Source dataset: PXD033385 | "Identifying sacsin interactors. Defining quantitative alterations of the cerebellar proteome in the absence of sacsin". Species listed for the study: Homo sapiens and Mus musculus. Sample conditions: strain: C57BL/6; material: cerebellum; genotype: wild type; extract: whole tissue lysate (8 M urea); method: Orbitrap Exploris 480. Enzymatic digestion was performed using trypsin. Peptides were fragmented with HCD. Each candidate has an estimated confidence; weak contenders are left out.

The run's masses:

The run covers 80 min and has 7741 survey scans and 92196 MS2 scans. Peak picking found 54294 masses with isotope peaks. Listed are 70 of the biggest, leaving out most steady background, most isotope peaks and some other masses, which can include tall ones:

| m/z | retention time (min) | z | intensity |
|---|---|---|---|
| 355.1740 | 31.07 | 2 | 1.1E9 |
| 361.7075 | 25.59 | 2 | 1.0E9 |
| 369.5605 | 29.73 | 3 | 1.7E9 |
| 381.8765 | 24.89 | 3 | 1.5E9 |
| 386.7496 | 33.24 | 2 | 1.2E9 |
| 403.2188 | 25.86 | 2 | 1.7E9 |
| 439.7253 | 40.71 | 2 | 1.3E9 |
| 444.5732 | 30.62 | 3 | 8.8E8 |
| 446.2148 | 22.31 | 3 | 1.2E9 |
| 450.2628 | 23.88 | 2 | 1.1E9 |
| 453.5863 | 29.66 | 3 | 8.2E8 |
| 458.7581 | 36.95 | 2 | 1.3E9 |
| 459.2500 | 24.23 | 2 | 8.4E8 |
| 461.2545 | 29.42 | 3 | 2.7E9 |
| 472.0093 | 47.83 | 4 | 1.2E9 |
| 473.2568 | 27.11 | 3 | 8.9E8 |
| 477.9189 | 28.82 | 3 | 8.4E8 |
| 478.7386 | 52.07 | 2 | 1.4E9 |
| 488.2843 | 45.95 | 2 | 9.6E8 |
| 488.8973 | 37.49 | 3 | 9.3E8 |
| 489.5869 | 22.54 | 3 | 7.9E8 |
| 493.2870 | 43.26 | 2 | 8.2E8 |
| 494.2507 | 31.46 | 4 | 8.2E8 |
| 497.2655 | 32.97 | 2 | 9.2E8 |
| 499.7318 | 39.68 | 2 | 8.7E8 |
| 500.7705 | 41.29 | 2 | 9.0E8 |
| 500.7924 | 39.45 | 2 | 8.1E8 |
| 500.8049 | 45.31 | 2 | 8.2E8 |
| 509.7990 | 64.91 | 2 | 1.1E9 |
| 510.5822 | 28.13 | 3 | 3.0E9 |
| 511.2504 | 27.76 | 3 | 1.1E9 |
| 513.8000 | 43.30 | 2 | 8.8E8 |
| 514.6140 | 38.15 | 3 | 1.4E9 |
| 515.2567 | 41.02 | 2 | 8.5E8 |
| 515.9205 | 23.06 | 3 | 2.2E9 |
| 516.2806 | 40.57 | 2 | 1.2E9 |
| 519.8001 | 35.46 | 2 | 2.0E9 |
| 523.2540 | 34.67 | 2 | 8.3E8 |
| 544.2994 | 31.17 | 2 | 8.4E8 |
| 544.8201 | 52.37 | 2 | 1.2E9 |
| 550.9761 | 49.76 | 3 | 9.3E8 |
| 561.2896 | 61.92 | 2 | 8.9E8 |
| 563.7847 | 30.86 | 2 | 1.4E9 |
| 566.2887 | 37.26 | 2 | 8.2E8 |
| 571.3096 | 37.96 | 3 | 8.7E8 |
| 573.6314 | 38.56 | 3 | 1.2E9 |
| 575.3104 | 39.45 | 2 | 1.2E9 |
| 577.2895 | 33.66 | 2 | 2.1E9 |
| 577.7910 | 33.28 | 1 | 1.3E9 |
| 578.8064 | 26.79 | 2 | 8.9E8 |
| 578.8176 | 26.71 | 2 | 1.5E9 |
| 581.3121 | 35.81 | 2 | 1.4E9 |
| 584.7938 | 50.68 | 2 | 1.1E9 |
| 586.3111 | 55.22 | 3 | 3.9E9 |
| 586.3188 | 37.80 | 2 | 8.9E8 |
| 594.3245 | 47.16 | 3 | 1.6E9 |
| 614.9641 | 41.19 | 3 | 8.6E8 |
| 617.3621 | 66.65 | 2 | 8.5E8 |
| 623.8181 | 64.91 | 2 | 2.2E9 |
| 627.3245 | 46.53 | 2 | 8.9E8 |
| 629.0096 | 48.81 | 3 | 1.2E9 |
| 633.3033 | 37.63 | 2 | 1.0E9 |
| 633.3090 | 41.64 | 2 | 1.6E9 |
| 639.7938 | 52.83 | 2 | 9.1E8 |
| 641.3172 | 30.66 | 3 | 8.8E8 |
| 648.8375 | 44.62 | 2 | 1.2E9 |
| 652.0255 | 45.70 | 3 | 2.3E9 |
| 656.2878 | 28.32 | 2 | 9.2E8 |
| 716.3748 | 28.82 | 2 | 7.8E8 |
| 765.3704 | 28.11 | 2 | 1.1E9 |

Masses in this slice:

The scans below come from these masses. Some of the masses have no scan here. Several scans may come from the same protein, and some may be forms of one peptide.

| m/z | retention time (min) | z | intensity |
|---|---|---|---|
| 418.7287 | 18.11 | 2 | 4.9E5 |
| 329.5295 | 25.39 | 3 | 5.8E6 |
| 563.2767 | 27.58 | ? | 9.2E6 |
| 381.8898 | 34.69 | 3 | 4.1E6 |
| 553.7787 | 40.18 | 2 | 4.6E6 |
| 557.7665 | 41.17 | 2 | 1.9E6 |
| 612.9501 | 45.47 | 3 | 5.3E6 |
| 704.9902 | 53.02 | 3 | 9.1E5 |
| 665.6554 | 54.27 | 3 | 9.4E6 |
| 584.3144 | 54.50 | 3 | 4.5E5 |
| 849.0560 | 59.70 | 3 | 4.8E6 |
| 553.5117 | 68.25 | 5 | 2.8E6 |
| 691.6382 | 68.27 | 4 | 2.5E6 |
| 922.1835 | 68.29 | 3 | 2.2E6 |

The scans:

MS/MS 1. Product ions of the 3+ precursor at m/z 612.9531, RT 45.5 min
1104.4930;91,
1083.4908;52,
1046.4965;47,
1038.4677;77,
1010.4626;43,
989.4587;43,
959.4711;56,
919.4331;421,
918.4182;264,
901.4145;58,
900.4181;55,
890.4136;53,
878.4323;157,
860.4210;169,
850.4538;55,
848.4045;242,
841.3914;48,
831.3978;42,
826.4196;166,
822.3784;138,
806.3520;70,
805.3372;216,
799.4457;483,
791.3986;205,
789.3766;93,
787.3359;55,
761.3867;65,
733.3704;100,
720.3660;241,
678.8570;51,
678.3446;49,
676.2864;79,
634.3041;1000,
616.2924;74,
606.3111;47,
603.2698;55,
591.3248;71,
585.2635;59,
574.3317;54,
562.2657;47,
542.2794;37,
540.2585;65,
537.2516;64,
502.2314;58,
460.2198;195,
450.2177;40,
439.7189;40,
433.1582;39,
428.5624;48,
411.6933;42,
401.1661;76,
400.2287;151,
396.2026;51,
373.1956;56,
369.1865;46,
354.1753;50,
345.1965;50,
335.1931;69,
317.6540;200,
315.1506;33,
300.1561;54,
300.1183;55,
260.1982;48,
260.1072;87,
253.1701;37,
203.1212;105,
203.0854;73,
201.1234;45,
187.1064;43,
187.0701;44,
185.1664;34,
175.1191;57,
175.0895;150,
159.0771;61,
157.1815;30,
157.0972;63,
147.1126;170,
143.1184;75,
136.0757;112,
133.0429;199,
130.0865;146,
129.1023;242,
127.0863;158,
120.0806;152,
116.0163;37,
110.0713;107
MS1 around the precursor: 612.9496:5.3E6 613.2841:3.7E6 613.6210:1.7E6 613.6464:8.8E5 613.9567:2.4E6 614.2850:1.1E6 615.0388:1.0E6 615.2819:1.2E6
Peak identities:
y(1)-H2O 129.1023
y(1)-NH3 130.0865
y(1) 147.1126
internal AD-CO 159.0771
a(2) 175.0895
internal AD 187.0701
b(2) 203.0854
b(3) 260.1072
internal PSD 300.1183
internal GIE 300.1561
y(6)^2 317.6540
y(3) 335.1931
a(4) 345.1965
b(4) 373.1956
internal PSDT 401.1661
internal ETSD 433.1582
y(4) 450.2177
y(9)^2 460.2198
b(5) 502.2314
y(5) 537.2516
b(6)-H2O 585.2635
b(6) 603.2698
y(6)-H2O 616.2924
y(6) 634.3041
y(7) 733.3704
b(8)-H2O 787.3359
y(15)^2 789.3766
b(8) 805.3372
y(8) 848.4045
b(9)-H2O 900.4181
y(9)-H2O 901.4145
b(9) 918.4182
y(9) 919.4331
b(10) 989.4587
b(11) 1104.4930
Possible peptides:
  AMGIETSDIADVPSDTSK [99%]
From: 1-phosphatidylinositol 4,5-bisphosphate phosphodiesterase (Plcb4, Q91UZ1)

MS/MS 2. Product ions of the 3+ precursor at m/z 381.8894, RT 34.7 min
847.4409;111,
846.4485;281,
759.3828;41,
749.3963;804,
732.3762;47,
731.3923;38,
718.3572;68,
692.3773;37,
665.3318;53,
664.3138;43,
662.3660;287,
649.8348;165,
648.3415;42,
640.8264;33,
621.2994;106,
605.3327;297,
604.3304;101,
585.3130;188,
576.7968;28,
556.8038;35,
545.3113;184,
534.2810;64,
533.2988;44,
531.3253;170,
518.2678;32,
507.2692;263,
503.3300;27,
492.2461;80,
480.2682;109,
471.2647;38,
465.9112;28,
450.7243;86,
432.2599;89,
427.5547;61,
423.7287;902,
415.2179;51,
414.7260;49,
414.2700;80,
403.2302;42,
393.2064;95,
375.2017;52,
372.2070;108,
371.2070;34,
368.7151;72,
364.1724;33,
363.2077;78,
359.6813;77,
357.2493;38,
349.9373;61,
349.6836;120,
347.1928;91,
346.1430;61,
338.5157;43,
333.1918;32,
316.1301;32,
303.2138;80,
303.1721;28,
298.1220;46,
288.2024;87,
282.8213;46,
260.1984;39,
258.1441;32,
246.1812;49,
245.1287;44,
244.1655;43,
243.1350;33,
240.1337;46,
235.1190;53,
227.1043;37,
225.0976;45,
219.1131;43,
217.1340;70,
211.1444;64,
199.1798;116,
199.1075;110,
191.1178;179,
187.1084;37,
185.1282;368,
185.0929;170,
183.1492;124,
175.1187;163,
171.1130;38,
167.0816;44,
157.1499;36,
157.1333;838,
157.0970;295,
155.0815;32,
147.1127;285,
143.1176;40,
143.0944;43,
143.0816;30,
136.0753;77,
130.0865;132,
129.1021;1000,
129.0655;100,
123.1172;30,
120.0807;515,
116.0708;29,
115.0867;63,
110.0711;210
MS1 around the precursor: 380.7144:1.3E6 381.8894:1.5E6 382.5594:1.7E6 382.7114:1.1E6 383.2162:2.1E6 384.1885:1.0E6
Peak identities:
y(1)-H2O 129.1021
y(1)-NH3 130.0865
y(1) 147.1127
a(2) 157.1333
b(2) 185.1282
y(7)^3 282.8213
internal PSM-H2O 298.1220
y(2) 303.2138
internal PSM 316.1301
y(6)^2 375.2017
y(7)-H2O^2 414.7260
y(7)-NH3^2 415.2179
y(7)^2 423.7287
y(3) 432.2599
y(8)-H2O^2 471.2647
y(8)^2 480.2682
y(4) 531.3253
y(5) 662.3660
y(6)-H2O 731.3923
y(6)-NH3 732.3762
y(6) 749.3963
y(7) 846.4485
Possible peptides:
  ALLPSMVERK [99%]
From: Dehydrogenase/reductase SDR family member 7B (Dhrs7b, Q99J47)

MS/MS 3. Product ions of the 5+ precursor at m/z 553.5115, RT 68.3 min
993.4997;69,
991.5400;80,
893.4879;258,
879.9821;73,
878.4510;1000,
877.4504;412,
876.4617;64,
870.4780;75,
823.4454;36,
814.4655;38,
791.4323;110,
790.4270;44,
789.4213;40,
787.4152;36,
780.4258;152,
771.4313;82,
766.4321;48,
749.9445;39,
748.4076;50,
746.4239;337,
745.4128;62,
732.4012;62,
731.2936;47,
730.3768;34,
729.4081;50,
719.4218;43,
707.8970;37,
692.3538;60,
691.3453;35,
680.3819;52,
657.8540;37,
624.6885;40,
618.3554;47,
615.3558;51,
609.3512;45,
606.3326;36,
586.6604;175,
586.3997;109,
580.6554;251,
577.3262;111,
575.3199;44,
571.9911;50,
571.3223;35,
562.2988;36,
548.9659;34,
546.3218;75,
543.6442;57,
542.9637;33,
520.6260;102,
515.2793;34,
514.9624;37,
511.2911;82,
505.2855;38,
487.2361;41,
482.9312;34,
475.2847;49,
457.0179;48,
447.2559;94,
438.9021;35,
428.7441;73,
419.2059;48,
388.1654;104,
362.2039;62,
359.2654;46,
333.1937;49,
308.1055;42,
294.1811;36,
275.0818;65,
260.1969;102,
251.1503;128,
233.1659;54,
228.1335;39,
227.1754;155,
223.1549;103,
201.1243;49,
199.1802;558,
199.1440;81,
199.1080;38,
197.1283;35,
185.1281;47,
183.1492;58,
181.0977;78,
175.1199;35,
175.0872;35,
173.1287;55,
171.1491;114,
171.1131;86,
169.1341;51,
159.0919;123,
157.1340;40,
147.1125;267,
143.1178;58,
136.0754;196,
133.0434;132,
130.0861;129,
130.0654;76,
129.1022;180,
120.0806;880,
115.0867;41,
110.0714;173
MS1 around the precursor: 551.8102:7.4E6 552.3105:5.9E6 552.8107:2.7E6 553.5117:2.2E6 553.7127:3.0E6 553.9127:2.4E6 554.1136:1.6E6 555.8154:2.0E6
Peak identities:
immonium H 110.0714
immonium F 120.0806
y(1)-H2O 129.1022
y(1)-NH3 130.0861
immonium C(cam) 133.0434
y(1) 147.1125
a(2) 223.1549
b(2) 251.1503
y(2) 260.1969
y(3) 359.2654
internal C[+57.0215]NI 388.1654
y(7)^2 447.2559
b(13)^3 482.9312
internal C[+57.0215]NIV 487.2361
b(14)^3 520.6260
y(5) 586.3997
b(16)^3 586.6604
b(12)^2 680.3819
y(6) 746.4239
b(14)-H2O^2 771.4313
b(16)-H2O^2 870.4780
y(7)-NH3 876.4617
y(7) 893.4879
Possible peptides:
  HISLRNEGNKPLSLPTIFC[+57.0215]NIVLK [99%]
From: 1-phosphatidylinositol 4,5-bisphosphate phosphodiesterase (Plcb4, Q91UZ1)

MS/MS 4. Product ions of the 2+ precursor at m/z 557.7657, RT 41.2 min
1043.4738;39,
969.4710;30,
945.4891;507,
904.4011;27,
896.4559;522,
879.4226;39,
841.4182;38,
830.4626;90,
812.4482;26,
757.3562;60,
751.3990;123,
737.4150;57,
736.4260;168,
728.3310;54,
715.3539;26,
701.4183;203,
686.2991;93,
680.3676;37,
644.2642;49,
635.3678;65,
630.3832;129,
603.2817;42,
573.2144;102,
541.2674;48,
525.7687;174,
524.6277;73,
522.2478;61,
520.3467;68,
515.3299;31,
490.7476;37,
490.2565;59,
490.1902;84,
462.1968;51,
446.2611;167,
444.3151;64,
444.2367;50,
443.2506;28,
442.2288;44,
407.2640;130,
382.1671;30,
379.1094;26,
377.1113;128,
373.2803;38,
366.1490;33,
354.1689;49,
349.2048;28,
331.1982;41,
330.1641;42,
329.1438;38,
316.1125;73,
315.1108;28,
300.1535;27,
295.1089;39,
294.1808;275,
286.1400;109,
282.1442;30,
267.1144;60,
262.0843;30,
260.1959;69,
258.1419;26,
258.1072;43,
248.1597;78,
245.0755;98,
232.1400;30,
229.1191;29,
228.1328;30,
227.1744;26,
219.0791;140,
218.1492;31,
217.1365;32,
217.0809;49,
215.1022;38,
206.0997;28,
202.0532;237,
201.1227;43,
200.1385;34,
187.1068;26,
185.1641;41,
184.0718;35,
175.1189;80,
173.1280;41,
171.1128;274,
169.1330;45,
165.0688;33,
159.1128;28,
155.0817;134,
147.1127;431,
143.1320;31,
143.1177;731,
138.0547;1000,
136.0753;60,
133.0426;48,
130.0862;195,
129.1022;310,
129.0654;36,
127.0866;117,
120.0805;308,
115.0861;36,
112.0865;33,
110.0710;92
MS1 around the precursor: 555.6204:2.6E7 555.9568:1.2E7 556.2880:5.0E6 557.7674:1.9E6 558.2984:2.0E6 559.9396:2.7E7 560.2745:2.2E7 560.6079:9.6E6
Peak identities:
immonium F 120.0805
y(1)-H2O 129.1022
y(1)-NH3 130.0862
immonium C(cam) 133.0426
y(1) 147.1127
b(2)-CH4SO 155.0817
b(2) 219.0791
y(2) 294.1808
b(3)-CH4SO 315.1108
internal TDI 330.1641
internal C[+57.0215]TD 377.1113
b(3) 379.1094
y(3) 407.2640
internal TDIL 443.2506
y(4) 520.3467
y(8)^2 522.2478
precursor-CH4SO^2 525.7687
y(5) 635.3678
b(6)-CH4SO 644.2642
y(6) 736.4260
b(7)-CH4SO 757.3562
y(7)-NH3 879.4226
y(7) 896.4559
y(8) 1043.4738
Possible peptides:
  AM[+15.9949]C[+57.0215]TDILFK [99%]
From: 1-phosphatidylinositol 4,5-bisphosphate phosphodiesterase (Plcb4, Q91UZ1)
Apparently also in the isolation window: AVDEAADALLK, charge 2, m/z 558.30; its peaks: b(2) 171.1128, y(2) 260.1959, b(3) 286.1400, y(3) 373.2803, y(4) 444.3151, y(6) 630.3832, y(7) 701.4183, y(8) 830.4626, y(9) 945.4891

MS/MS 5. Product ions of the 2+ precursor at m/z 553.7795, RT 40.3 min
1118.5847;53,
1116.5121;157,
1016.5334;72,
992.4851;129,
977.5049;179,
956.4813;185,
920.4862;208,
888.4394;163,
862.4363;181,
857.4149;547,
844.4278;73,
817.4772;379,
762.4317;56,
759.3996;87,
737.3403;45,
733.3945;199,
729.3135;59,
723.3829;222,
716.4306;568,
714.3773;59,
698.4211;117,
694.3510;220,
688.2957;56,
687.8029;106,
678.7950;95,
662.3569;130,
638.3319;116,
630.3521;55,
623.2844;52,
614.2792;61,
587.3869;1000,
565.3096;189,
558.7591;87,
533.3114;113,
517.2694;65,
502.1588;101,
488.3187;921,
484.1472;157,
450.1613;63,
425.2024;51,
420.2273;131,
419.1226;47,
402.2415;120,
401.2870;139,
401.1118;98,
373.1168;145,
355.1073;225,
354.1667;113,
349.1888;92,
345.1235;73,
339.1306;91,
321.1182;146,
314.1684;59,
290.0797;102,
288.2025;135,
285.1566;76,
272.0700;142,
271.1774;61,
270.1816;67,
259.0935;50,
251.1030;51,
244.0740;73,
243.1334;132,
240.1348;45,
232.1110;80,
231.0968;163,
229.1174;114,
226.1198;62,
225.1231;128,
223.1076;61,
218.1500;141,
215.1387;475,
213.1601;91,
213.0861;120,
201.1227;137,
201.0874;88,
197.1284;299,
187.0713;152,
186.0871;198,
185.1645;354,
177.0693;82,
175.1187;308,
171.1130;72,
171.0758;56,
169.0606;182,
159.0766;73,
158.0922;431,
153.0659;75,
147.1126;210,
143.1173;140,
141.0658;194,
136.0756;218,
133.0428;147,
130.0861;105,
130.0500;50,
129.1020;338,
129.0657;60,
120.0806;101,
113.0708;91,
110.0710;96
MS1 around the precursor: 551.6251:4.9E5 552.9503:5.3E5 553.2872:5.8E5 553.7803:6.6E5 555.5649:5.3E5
Peak identities:
y(1)-NH3 158.0922
a(2) 159.0766
b(2)-H2O 169.0606
y(1) 175.1187
b(2) 187.0713
y(2)-NH3 271.1774
b(3)-H2O 272.0700
y(2) 288.2025
b(3) 290.0797
b(4)-H2O 373.1168
y(3) 401.2870
y(4) 488.3187
b(5)-H2O 502.1588
y(5) 587.3869
y(6)-H2O 698.4211
y(6) 716.4306
y(7) 817.4772
y(8) 920.4862
y(9) 977.5049
Possible peptides:
  EGCTEVSLLR [99%]
From: Heterogeneous nuclear ribonucleoprotein U-like protein 2 (Hnrnpul2, Q00PI9)

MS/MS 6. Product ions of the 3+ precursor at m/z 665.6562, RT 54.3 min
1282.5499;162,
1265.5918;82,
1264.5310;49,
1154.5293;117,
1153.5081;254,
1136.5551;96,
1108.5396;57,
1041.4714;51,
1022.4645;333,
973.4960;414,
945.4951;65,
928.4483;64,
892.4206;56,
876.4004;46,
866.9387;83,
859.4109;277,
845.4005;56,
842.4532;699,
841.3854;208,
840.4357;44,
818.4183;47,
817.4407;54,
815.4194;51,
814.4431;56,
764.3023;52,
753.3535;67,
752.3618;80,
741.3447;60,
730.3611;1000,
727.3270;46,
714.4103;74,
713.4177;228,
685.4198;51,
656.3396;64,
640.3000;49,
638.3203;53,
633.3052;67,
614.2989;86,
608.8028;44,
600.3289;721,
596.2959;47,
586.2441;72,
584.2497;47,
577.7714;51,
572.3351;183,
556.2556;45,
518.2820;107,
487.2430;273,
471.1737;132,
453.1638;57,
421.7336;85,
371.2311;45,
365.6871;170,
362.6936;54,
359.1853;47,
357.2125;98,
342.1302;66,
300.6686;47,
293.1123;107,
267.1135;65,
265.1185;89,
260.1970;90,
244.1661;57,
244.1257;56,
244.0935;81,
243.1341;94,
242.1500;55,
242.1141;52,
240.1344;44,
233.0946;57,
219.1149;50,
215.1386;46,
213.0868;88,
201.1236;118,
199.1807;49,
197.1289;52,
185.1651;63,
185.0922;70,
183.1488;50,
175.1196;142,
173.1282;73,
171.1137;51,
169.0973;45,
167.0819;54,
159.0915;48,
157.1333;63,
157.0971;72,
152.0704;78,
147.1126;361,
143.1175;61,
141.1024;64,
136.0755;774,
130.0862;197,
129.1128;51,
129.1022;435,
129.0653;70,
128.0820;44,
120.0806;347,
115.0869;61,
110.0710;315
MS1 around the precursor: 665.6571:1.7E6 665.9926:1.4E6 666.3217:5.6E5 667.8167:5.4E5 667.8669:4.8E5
Peak identities:
y(1)-H2O 129.1022
a(1) 129.1128
y(1)-NH3 130.0862
immonium Y 136.0755
y(1) 147.1126
internal PD-CO 185.0922
internal PD 213.0868
internal IE-CO 215.1386
internal QI 242.1500
internal IE 243.1341
b(4)^2 244.1257
y(2) 260.1970
internal YE-CO 265.1185
internal YE 293.1123
b(5)^2 300.6686
internal EPD 342.1302
b(6)^2 357.2125
b(3) 359.1853
y(6)^2 365.6871
y(3)-H2O 371.2311
b(7)^2 421.7336
internal EPDE 471.1737
b(4) 487.2430
y(4) 518.2820
a(5) 572.3351
b(5) 600.3289
y(5) 633.3052
a(6) 685.4198
b(6) 713.4177
y(6) 730.3611
y(7)-H2O 841.3854
b(7) 842.4532
y(7) 859.4109
a(8) 945.4951
b(8) 973.4960
y(8) 1022.4645
b(9) 1136.5551
y(9) 1153.5081
y(10)-H2O 1264.5310
b(10) 1265.5918
y(10) 1282.5499
Possible peptides:
  RAMQIIEMYEPDEELK [99%]
From: 1-phosphatidylinositol 4,5-bisphosphate phosphodiesterase (Plcb4, Q91UZ1)

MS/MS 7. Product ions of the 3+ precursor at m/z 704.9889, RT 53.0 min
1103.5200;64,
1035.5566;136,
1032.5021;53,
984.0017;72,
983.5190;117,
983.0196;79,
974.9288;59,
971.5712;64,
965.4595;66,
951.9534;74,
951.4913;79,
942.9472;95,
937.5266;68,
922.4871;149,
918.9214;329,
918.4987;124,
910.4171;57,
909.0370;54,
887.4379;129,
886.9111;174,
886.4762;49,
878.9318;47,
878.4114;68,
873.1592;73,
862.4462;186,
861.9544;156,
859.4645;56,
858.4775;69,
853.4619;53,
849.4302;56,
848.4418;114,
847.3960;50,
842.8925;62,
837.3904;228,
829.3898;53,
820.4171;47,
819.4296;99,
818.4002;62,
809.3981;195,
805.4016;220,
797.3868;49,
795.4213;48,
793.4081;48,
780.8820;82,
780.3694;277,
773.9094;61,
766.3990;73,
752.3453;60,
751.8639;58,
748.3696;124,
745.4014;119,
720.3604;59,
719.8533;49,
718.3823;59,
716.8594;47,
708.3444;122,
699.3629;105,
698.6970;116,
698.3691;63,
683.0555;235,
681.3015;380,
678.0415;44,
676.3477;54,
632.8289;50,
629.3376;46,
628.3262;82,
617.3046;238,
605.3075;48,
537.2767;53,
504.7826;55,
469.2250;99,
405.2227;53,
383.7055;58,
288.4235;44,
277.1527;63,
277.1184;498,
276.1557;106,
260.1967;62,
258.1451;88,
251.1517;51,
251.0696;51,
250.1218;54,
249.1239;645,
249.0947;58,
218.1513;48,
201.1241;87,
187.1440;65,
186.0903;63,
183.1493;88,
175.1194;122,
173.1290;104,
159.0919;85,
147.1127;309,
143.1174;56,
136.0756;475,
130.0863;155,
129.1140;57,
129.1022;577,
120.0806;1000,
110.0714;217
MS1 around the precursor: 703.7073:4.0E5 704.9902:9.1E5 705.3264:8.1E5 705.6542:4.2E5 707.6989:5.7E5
Peak identities:
immonium F 120.0806
immonium R 129.1140
immonium Y 136.0756
y(1) 175.1194
a(2) 249.1239
b(2) 277.1184
y(3)-CH4SO 405.2227
y(3) 469.2250
y(5)-CH4SO 617.3046
y(10)^2 628.3262
y(11)-CH4SO^2 676.3477
y(5) 681.3015
y(11)^2 708.3444
y(6)-CH4SO 745.4014
y(13)-CH4SO^2 748.3696
y(12)^2 751.8639
y(13)^2 780.3694
y(6) 809.3981
y(14)^2 837.3904
y(7)-CH4SO 858.4775
y(15)-NH3^2 910.4171
y(15)^2 918.9214
y(7) 922.4871
y(8)-CH4SO 971.5712
y(16)-NH3^2 974.9288
y(8) 1035.5566
Possible peptides:
  FEYNGSC[+57.0215]GYLLKPDFM[+15.9949]R [99%]
From: 1-phosphatidylinositol 4,5-bisphosphate phosphodiesterase (Plcb4, Q91UZ1)

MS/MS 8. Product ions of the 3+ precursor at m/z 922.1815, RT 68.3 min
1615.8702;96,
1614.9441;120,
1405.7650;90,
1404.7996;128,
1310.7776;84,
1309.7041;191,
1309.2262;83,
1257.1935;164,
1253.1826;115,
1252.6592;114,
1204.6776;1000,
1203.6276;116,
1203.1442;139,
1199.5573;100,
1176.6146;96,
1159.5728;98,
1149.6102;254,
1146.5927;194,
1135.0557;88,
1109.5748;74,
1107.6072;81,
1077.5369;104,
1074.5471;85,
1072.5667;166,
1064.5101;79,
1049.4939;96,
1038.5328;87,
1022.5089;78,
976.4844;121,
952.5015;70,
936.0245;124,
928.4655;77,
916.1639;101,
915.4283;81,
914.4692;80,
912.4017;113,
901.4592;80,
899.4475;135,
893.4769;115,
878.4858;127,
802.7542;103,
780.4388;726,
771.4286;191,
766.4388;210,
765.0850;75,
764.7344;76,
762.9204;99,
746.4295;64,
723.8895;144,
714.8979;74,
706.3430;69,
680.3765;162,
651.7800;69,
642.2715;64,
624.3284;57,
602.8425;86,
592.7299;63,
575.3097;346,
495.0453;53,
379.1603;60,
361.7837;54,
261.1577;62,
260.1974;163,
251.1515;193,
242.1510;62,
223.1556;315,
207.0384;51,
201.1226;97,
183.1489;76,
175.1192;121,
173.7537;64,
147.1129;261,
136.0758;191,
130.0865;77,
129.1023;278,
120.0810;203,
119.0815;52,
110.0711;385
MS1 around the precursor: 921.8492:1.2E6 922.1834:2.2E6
Peak identities:
immonium H 110.0711
immonium F 120.0810
y(1)-H2O 129.1023
y(1)-NH3 130.0865
y(1) 147.1129
internal IS 201.1226
a(2) 223.1556
b(2) 251.1515
y(2) 260.1974
internal IF 261.1577
b(10)^2 575.3097
y(10)^2 602.8425
b(12)^2 680.3765
b(13)-H2O^2 714.8979
b(13)^2 723.8895
y(6) 746.4295
b(14)-H2O^2 771.4286
b(14)^2 780.4388
y(7) 893.4769
precursor-NH3^3 916.1639
b(17)^2 936.0245
y(9) 1107.6072
b(20)^2 1146.5927
b(10) 1149.6102
b(21)^2 1203.1442
y(10) 1204.6776
b(22)^2 1252.6592
y(22)^2 1257.1935
b(23)^2 1309.2262
y(12) 1404.7996
y(14) 1614.9441
Possible peptides:
  HISLRNEGNKPLSLPTIFC[+57.0215]NIVLK picked at isotope +1 [99%]
From: 1-phosphatidylinositol 4,5-bisphosphate phosphodiesterase (Plcb4, Q91UZ1)

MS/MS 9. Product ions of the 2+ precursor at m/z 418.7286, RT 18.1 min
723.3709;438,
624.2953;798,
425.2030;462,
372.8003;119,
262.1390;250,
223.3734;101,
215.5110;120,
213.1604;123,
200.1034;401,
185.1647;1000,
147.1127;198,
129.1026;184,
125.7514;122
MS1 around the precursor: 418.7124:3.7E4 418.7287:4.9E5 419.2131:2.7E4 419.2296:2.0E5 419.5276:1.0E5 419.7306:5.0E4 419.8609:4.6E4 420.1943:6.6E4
Peak identities:
y(1)-H2O 129.1026
y(1) 147.1127
a(2) 185.1647
internal AQ 200.1034
b(2) 213.1604
y(2) 262.1390
y(3) 425.2030
y(5) 624.2953
y(6) 723.3709
Possible peptides:
  IVAQYDK [95%]
From: 1-phosphatidylinositol 4,5-bisphosphate phosphodiesterase (Plcb4, Q91UZ1)

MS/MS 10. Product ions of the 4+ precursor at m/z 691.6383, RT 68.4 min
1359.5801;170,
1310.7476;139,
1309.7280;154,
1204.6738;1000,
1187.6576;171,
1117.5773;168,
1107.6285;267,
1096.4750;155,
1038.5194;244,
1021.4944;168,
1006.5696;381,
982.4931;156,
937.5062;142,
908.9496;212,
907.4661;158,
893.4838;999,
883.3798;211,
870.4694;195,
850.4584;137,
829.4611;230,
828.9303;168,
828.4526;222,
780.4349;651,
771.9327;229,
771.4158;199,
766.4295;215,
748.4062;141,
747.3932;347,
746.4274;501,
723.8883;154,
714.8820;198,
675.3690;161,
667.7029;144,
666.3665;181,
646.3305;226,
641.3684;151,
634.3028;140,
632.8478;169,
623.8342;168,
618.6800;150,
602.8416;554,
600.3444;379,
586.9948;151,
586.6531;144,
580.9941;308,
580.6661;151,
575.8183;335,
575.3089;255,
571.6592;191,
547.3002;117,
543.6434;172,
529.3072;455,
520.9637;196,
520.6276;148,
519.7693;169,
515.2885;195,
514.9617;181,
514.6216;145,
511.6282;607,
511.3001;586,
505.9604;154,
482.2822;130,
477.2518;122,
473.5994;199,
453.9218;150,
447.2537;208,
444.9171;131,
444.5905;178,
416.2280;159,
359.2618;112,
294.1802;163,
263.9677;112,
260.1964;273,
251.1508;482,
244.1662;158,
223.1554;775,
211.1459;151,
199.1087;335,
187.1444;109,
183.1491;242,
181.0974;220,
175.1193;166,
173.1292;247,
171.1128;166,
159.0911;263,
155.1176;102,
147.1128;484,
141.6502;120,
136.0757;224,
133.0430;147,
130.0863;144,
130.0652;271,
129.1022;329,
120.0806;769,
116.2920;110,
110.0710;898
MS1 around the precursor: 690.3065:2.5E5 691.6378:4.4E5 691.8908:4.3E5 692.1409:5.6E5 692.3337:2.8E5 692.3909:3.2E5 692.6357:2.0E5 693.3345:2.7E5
The same neutral mass as scan 3, in a different charge state and at about the same time. Shared peaks include that scan's b(14)^3, b(16)^3, y(1), y(2), y(3), y(6), y(7) and y(7)^2.
Peak identities:
immonium H 110.0710
immonium F 120.0806
y(1)-H2O 129.1022
y(1)-NH3 130.0863
immonium C(cam) 133.0430
y(1) 147.1128
internal PT-CO 171.1128
internal PT-H2O 181.0974
internal PL-CO 183.1491
internal PT 199.1087
internal PL 211.1459
a(2) 223.1554
b(2) 251.1508
y(2) 260.1964
y(3) 359.2618
b(11)^3 416.2280
y(7)^2 447.2537
b(12)^3 453.9218
b(14)^3 520.6276
b(14)^3 iso1 520.9637
b(10)^2 575.3089
b(16)^3 586.6531
y(10)^2 602.8416
b(11)^2 623.8342
b(13)-H2O^2 714.8820
b(13)^2 723.8883
y(6) 746.4274
b(14)-H2O^2 771.4158
b(14)-NH3^2 771.9327
b(14)^2 780.4349
b(7) 850.4584
b(16)-H2O^2 870.4694
y(7) 893.4838
b(8) 907.4661
y(8) 1006.5696
y(9) 1107.6285
y(10)-NH3 1187.6576
y(10) 1204.6738
Possible peptides:
  HISLRNEGNKPLSLPTIFC[+57.0215]NIVLK [99%]
From: 1-phosphatidylinositol 4,5-bisphosphate phosphodiesterase (Plcb4, Q91UZ1)

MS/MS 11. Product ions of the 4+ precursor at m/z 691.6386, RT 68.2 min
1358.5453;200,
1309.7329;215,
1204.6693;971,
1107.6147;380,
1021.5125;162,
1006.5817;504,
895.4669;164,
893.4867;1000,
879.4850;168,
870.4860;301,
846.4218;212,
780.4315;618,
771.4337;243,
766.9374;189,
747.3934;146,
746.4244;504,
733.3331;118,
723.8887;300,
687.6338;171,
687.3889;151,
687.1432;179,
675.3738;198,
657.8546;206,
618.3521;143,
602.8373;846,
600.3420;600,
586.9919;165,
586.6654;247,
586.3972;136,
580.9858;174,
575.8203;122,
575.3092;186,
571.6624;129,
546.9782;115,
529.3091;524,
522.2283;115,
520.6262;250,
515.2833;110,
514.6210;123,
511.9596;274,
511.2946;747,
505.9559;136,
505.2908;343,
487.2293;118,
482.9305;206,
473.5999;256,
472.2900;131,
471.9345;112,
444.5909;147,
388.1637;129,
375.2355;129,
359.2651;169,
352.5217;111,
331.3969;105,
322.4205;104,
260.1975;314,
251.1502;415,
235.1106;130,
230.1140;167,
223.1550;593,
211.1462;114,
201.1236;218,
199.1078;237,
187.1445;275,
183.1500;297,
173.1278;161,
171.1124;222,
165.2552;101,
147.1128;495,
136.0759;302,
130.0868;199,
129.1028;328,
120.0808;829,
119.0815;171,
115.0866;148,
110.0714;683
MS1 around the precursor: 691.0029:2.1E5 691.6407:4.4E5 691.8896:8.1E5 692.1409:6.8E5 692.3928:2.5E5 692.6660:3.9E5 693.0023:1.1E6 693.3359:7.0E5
The same precursor as scan 10 and at about the same time. Recurring here: that scan's y(2), y(3), y(6), y(7), y(8), y(9), y(10) and y(10)^2.
Peak identities:
immonium H 110.0714
immonium F 120.0808
y(1)-H2O 129.1028
y(1)-NH3 130.0868
y(1) 147.1128
internal PT-CO 171.1124
internal IS-CO 173.1278
internal PT 199.1078
internal IS 201.1236
a(2) 223.1550
b(2) 251.1502
y(2) 260.1975
y(3) 359.2651
internal C[+57.0215]NI 388.1637
b(13)^3 482.9305
internal C[+57.0215]NIV 487.2293
b(14)^3 520.6262
b(10)^2 575.3092
y(5) 586.3972
b(16)^3 586.6654
y(10)^2 602.8373
precursor-H2O^4 687.1432
precursor-NH3^4 687.3889
precursor-NH3^4 iso1 687.6338
b(13)^2 723.8887
internal PTIFC[+57.0215]N 733.3331
y(6) 746.4244
b(14)-H2O^2 771.4337
b(14)^2 780.4315
b(16)-H2O^2 870.4860
b(16)^2 879.4850
y(7) 893.4867
y(8) 1006.5817
b(9) 1021.5125
y(9) 1107.6147
y(10) 1204.6693
Possible peptides:
  HISLRNEGNKPLSLPTIFC[+57.0215]NIVLK [99%]
From: 1-phosphatidylinositol 4,5-bisphosphate phosphodiesterase (Plcb4, Q91UZ1)

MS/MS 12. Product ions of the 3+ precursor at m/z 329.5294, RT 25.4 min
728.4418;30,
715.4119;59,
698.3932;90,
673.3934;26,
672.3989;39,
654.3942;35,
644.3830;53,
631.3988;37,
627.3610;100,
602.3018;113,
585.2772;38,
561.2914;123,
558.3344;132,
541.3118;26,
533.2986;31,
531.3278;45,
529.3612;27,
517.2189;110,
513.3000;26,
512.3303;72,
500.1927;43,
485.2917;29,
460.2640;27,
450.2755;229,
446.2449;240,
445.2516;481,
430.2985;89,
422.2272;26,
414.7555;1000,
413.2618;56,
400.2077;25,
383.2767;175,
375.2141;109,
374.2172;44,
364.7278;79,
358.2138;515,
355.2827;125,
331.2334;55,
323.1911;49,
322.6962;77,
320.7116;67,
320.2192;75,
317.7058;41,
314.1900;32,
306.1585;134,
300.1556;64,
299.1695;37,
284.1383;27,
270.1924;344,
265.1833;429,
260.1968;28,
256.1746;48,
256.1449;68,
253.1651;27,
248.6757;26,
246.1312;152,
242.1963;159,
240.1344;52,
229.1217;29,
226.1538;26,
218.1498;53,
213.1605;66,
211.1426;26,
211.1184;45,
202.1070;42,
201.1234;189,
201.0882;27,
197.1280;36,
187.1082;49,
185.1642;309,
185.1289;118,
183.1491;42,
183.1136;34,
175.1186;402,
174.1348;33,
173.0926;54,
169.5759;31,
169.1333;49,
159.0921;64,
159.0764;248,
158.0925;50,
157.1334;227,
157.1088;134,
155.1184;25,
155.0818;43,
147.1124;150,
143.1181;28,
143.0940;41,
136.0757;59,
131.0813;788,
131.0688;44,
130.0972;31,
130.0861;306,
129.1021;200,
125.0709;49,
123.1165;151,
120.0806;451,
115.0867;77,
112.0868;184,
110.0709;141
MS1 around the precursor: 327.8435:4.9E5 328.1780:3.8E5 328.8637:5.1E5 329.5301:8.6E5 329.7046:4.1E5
Peak identities:
immonium R-NH3 112.0868
a(2) 131.0813
y(1)-H2O 157.1088
y(1)-NH3 158.0925
b(2) 159.0764
y(1) 175.1186
y(4)^2 265.1833
internal LAD 300.1556
y(2)-NH3 314.1900
y(5)^2 322.6962
y(6)^2 358.2138
y(3)-NH3 413.2618
y(7)^2 414.7555
y(8)^2 450.2755
y(4)-NH3 512.3303
y(4) 529.3612
y(5)-NH3 627.3610
y(5) 644.3830
y(6)-NH3 698.3932
y(6) 715.4119
Possible peptides:
  SALADVVRR [99%]
From: Echinoderm microtubule-associated protein-like 1 (Eml1, Q05BC3)

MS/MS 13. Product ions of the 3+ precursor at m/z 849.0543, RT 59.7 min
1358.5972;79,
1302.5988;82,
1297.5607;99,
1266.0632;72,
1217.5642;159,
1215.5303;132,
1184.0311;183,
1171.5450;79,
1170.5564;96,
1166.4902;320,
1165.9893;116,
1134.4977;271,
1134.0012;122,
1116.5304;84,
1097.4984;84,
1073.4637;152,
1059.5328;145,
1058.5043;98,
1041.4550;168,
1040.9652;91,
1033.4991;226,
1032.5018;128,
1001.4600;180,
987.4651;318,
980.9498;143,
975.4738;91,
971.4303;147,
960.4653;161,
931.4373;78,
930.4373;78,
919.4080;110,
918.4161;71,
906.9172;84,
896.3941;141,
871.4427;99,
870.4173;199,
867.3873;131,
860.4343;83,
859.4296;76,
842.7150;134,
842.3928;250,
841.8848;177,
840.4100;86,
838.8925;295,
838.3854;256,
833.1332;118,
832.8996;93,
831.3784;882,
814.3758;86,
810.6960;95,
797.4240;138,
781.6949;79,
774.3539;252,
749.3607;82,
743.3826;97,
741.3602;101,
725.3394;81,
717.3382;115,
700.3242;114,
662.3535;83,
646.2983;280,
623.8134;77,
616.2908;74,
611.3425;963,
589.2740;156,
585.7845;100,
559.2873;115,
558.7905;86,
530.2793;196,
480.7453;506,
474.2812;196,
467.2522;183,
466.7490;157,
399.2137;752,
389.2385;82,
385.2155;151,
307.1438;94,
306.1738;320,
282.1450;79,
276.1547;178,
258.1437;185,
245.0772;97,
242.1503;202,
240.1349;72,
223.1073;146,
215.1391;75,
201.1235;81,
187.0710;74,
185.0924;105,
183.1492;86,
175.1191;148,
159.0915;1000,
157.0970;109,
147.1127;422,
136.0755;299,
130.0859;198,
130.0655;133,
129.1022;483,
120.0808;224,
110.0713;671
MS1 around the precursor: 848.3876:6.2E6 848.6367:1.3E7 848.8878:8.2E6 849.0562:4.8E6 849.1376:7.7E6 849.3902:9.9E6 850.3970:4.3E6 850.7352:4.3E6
Peak identities:
y(1)-H2O 129.1022
y(1)-NH3 130.0859
y(1) 147.1127
b(2) 242.1503
y(2) 307.1438
y(6) 589.2740
y(7) 646.2983
y(8) 717.3382
y(9) 774.3539
y(10) 831.3784
y(18)^2 838.3854
y(18)^2 iso1 838.8925
b(8) 870.4173
y(11) 930.4373
y(11) iso1 931.4373
y(12) 987.4651
b(9) 1001.4600
y(13) 1058.5043
b(12) 1358.5972
Possible peptides:
  LQEALDAEMLEDEAGVGGAGPGGAC[+57.0215]K [99%]
From: Heterogeneous nuclear ribonucleoprotein U-like protein 2 (Hnrnpul2, Q00PI9)
Apparently also in the isolation window: RAFVHWYVGEGM[+15.9949]EEGEFSEAREDMAALEK, charge 4, m/z 848.14; its peaks: y(2) 276.1547, y(3) 389.2385, b(4) 474.2812, b(5) 611.3425, y(6) 662.3535, b(6) 797.4240

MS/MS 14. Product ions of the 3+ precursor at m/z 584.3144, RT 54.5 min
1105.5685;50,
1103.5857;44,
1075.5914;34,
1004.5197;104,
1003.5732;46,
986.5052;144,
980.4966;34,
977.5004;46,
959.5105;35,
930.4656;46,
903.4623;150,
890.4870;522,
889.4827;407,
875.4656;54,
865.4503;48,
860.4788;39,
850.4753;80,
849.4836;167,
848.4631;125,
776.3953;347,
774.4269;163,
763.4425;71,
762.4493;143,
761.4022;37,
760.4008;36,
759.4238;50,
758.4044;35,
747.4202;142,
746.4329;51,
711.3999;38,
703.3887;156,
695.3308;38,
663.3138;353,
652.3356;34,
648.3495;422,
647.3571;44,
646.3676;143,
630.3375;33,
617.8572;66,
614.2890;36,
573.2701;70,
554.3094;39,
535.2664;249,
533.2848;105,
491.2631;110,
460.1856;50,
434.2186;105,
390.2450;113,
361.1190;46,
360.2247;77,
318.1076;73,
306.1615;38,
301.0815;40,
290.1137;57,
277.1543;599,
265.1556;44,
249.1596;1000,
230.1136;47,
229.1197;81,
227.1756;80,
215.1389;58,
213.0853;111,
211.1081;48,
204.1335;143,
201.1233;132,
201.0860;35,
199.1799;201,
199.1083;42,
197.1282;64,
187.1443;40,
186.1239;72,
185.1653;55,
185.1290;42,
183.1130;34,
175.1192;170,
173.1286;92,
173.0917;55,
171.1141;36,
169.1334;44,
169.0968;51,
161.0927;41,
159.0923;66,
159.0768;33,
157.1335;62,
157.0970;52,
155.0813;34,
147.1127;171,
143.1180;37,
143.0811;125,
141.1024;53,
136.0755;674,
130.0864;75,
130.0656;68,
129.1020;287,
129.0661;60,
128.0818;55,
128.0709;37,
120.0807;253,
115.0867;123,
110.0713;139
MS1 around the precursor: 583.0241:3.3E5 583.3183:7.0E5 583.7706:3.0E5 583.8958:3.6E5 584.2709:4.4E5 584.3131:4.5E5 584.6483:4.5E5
Peak identities:
immonium Y 136.0755
y(1) 175.1192
y(2) 306.1615
b(3) 434.2186
b(4) 533.2848
y(4) 535.2664
y(5)-H2O 630.3375
b(5) 646.3676
y(5) 648.3495
b(6) 703.3887
a(7) 746.4329
y(6) 747.4202
b(7) 774.4269
y(7) 848.4631
b(8) 903.4623
y(8) 977.5004
b(9)-H2O 986.5052
b(9) 1004.5197
a(10) 1075.5914
b(10) 1103.5857
y(10) 1105.5685
Possible peptides:
  RYNVLGAETVLTQMR [99%]
From: Heterogeneous nuclear ribonucleoprotein U-like protein 2 (Hnrnpul2, Q00PI9)
Apparently also in the isolation window: YIIIGDMGVGK, charge 2, m/z 583.32; its peaks: y(1) 147.1127, y(2) 204.1335, b(2) 277.1543, y(4) 360.2247, y(5) 491.2631, y(7) 663.3138, y(8) 776.3953, y(9) 889.4827

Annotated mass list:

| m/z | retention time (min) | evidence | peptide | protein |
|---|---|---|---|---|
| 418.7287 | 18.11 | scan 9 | IVAQYDK | Plcb4 |
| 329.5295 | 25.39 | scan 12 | SALADVVRR | Eml1 |
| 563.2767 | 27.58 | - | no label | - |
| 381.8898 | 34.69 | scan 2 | ALLPSMVERK | Dhrs7b |
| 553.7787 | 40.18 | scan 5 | EGCTEVSLLR | Hnrnpul2 |
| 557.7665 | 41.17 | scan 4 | AM[+15.9949]C[+57.0215]TDILFK | Plcb4 |
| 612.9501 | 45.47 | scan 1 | AMGIETSDIADVPSDTSK | Plcb4 |
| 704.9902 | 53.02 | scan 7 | FEYNGSC[+57.0215]GYLLKPDFM[+15.9949]R | Plcb4 |
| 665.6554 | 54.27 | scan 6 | RAMQIIEMYEPDEELK | Plcb4 |
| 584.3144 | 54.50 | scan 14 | RYNVLGAETVLTQMR | Hnrnpul2 |
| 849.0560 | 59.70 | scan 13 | LQEALDAEMLEDEAGVGGAGPGGAC[+57.0215]K | Hnrnpul2 |
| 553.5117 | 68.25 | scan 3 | HISLRNEGNKPLSLPTIFC[+57.0215]NIVLK | Plcb4 |
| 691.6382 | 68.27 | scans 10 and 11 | HISLRNEGNKPLSLPTIFC[+57.0215]NIVLK | Plcb4 |
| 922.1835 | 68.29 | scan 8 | HISLRNEGNKPLSLPTIFC[+57.0215]NIVLK picked at isotope +1 | Plcb4 |

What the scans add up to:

- Scans 1, 3, 4, 6, 7, 8, 9, 10 and 11: 6 peptides of 1-phosphatidylinositol 4,5-bisphosphate phosphodiesterase (Plcb4, Q91UZ1). These scans cover residues 267-282, 378-386, 665-681, 798-821, 854-871 and 964-970 of its 1175 residues.
- Scans 5, 13 and 14: 3 peptides of Heterogeneous nuclear ribonucleoprotein U-like protein 2 (Hnrnpul2, Q00PI9). These scans cover residues 33-58, 304-313 and 478-492 of its 745 residues.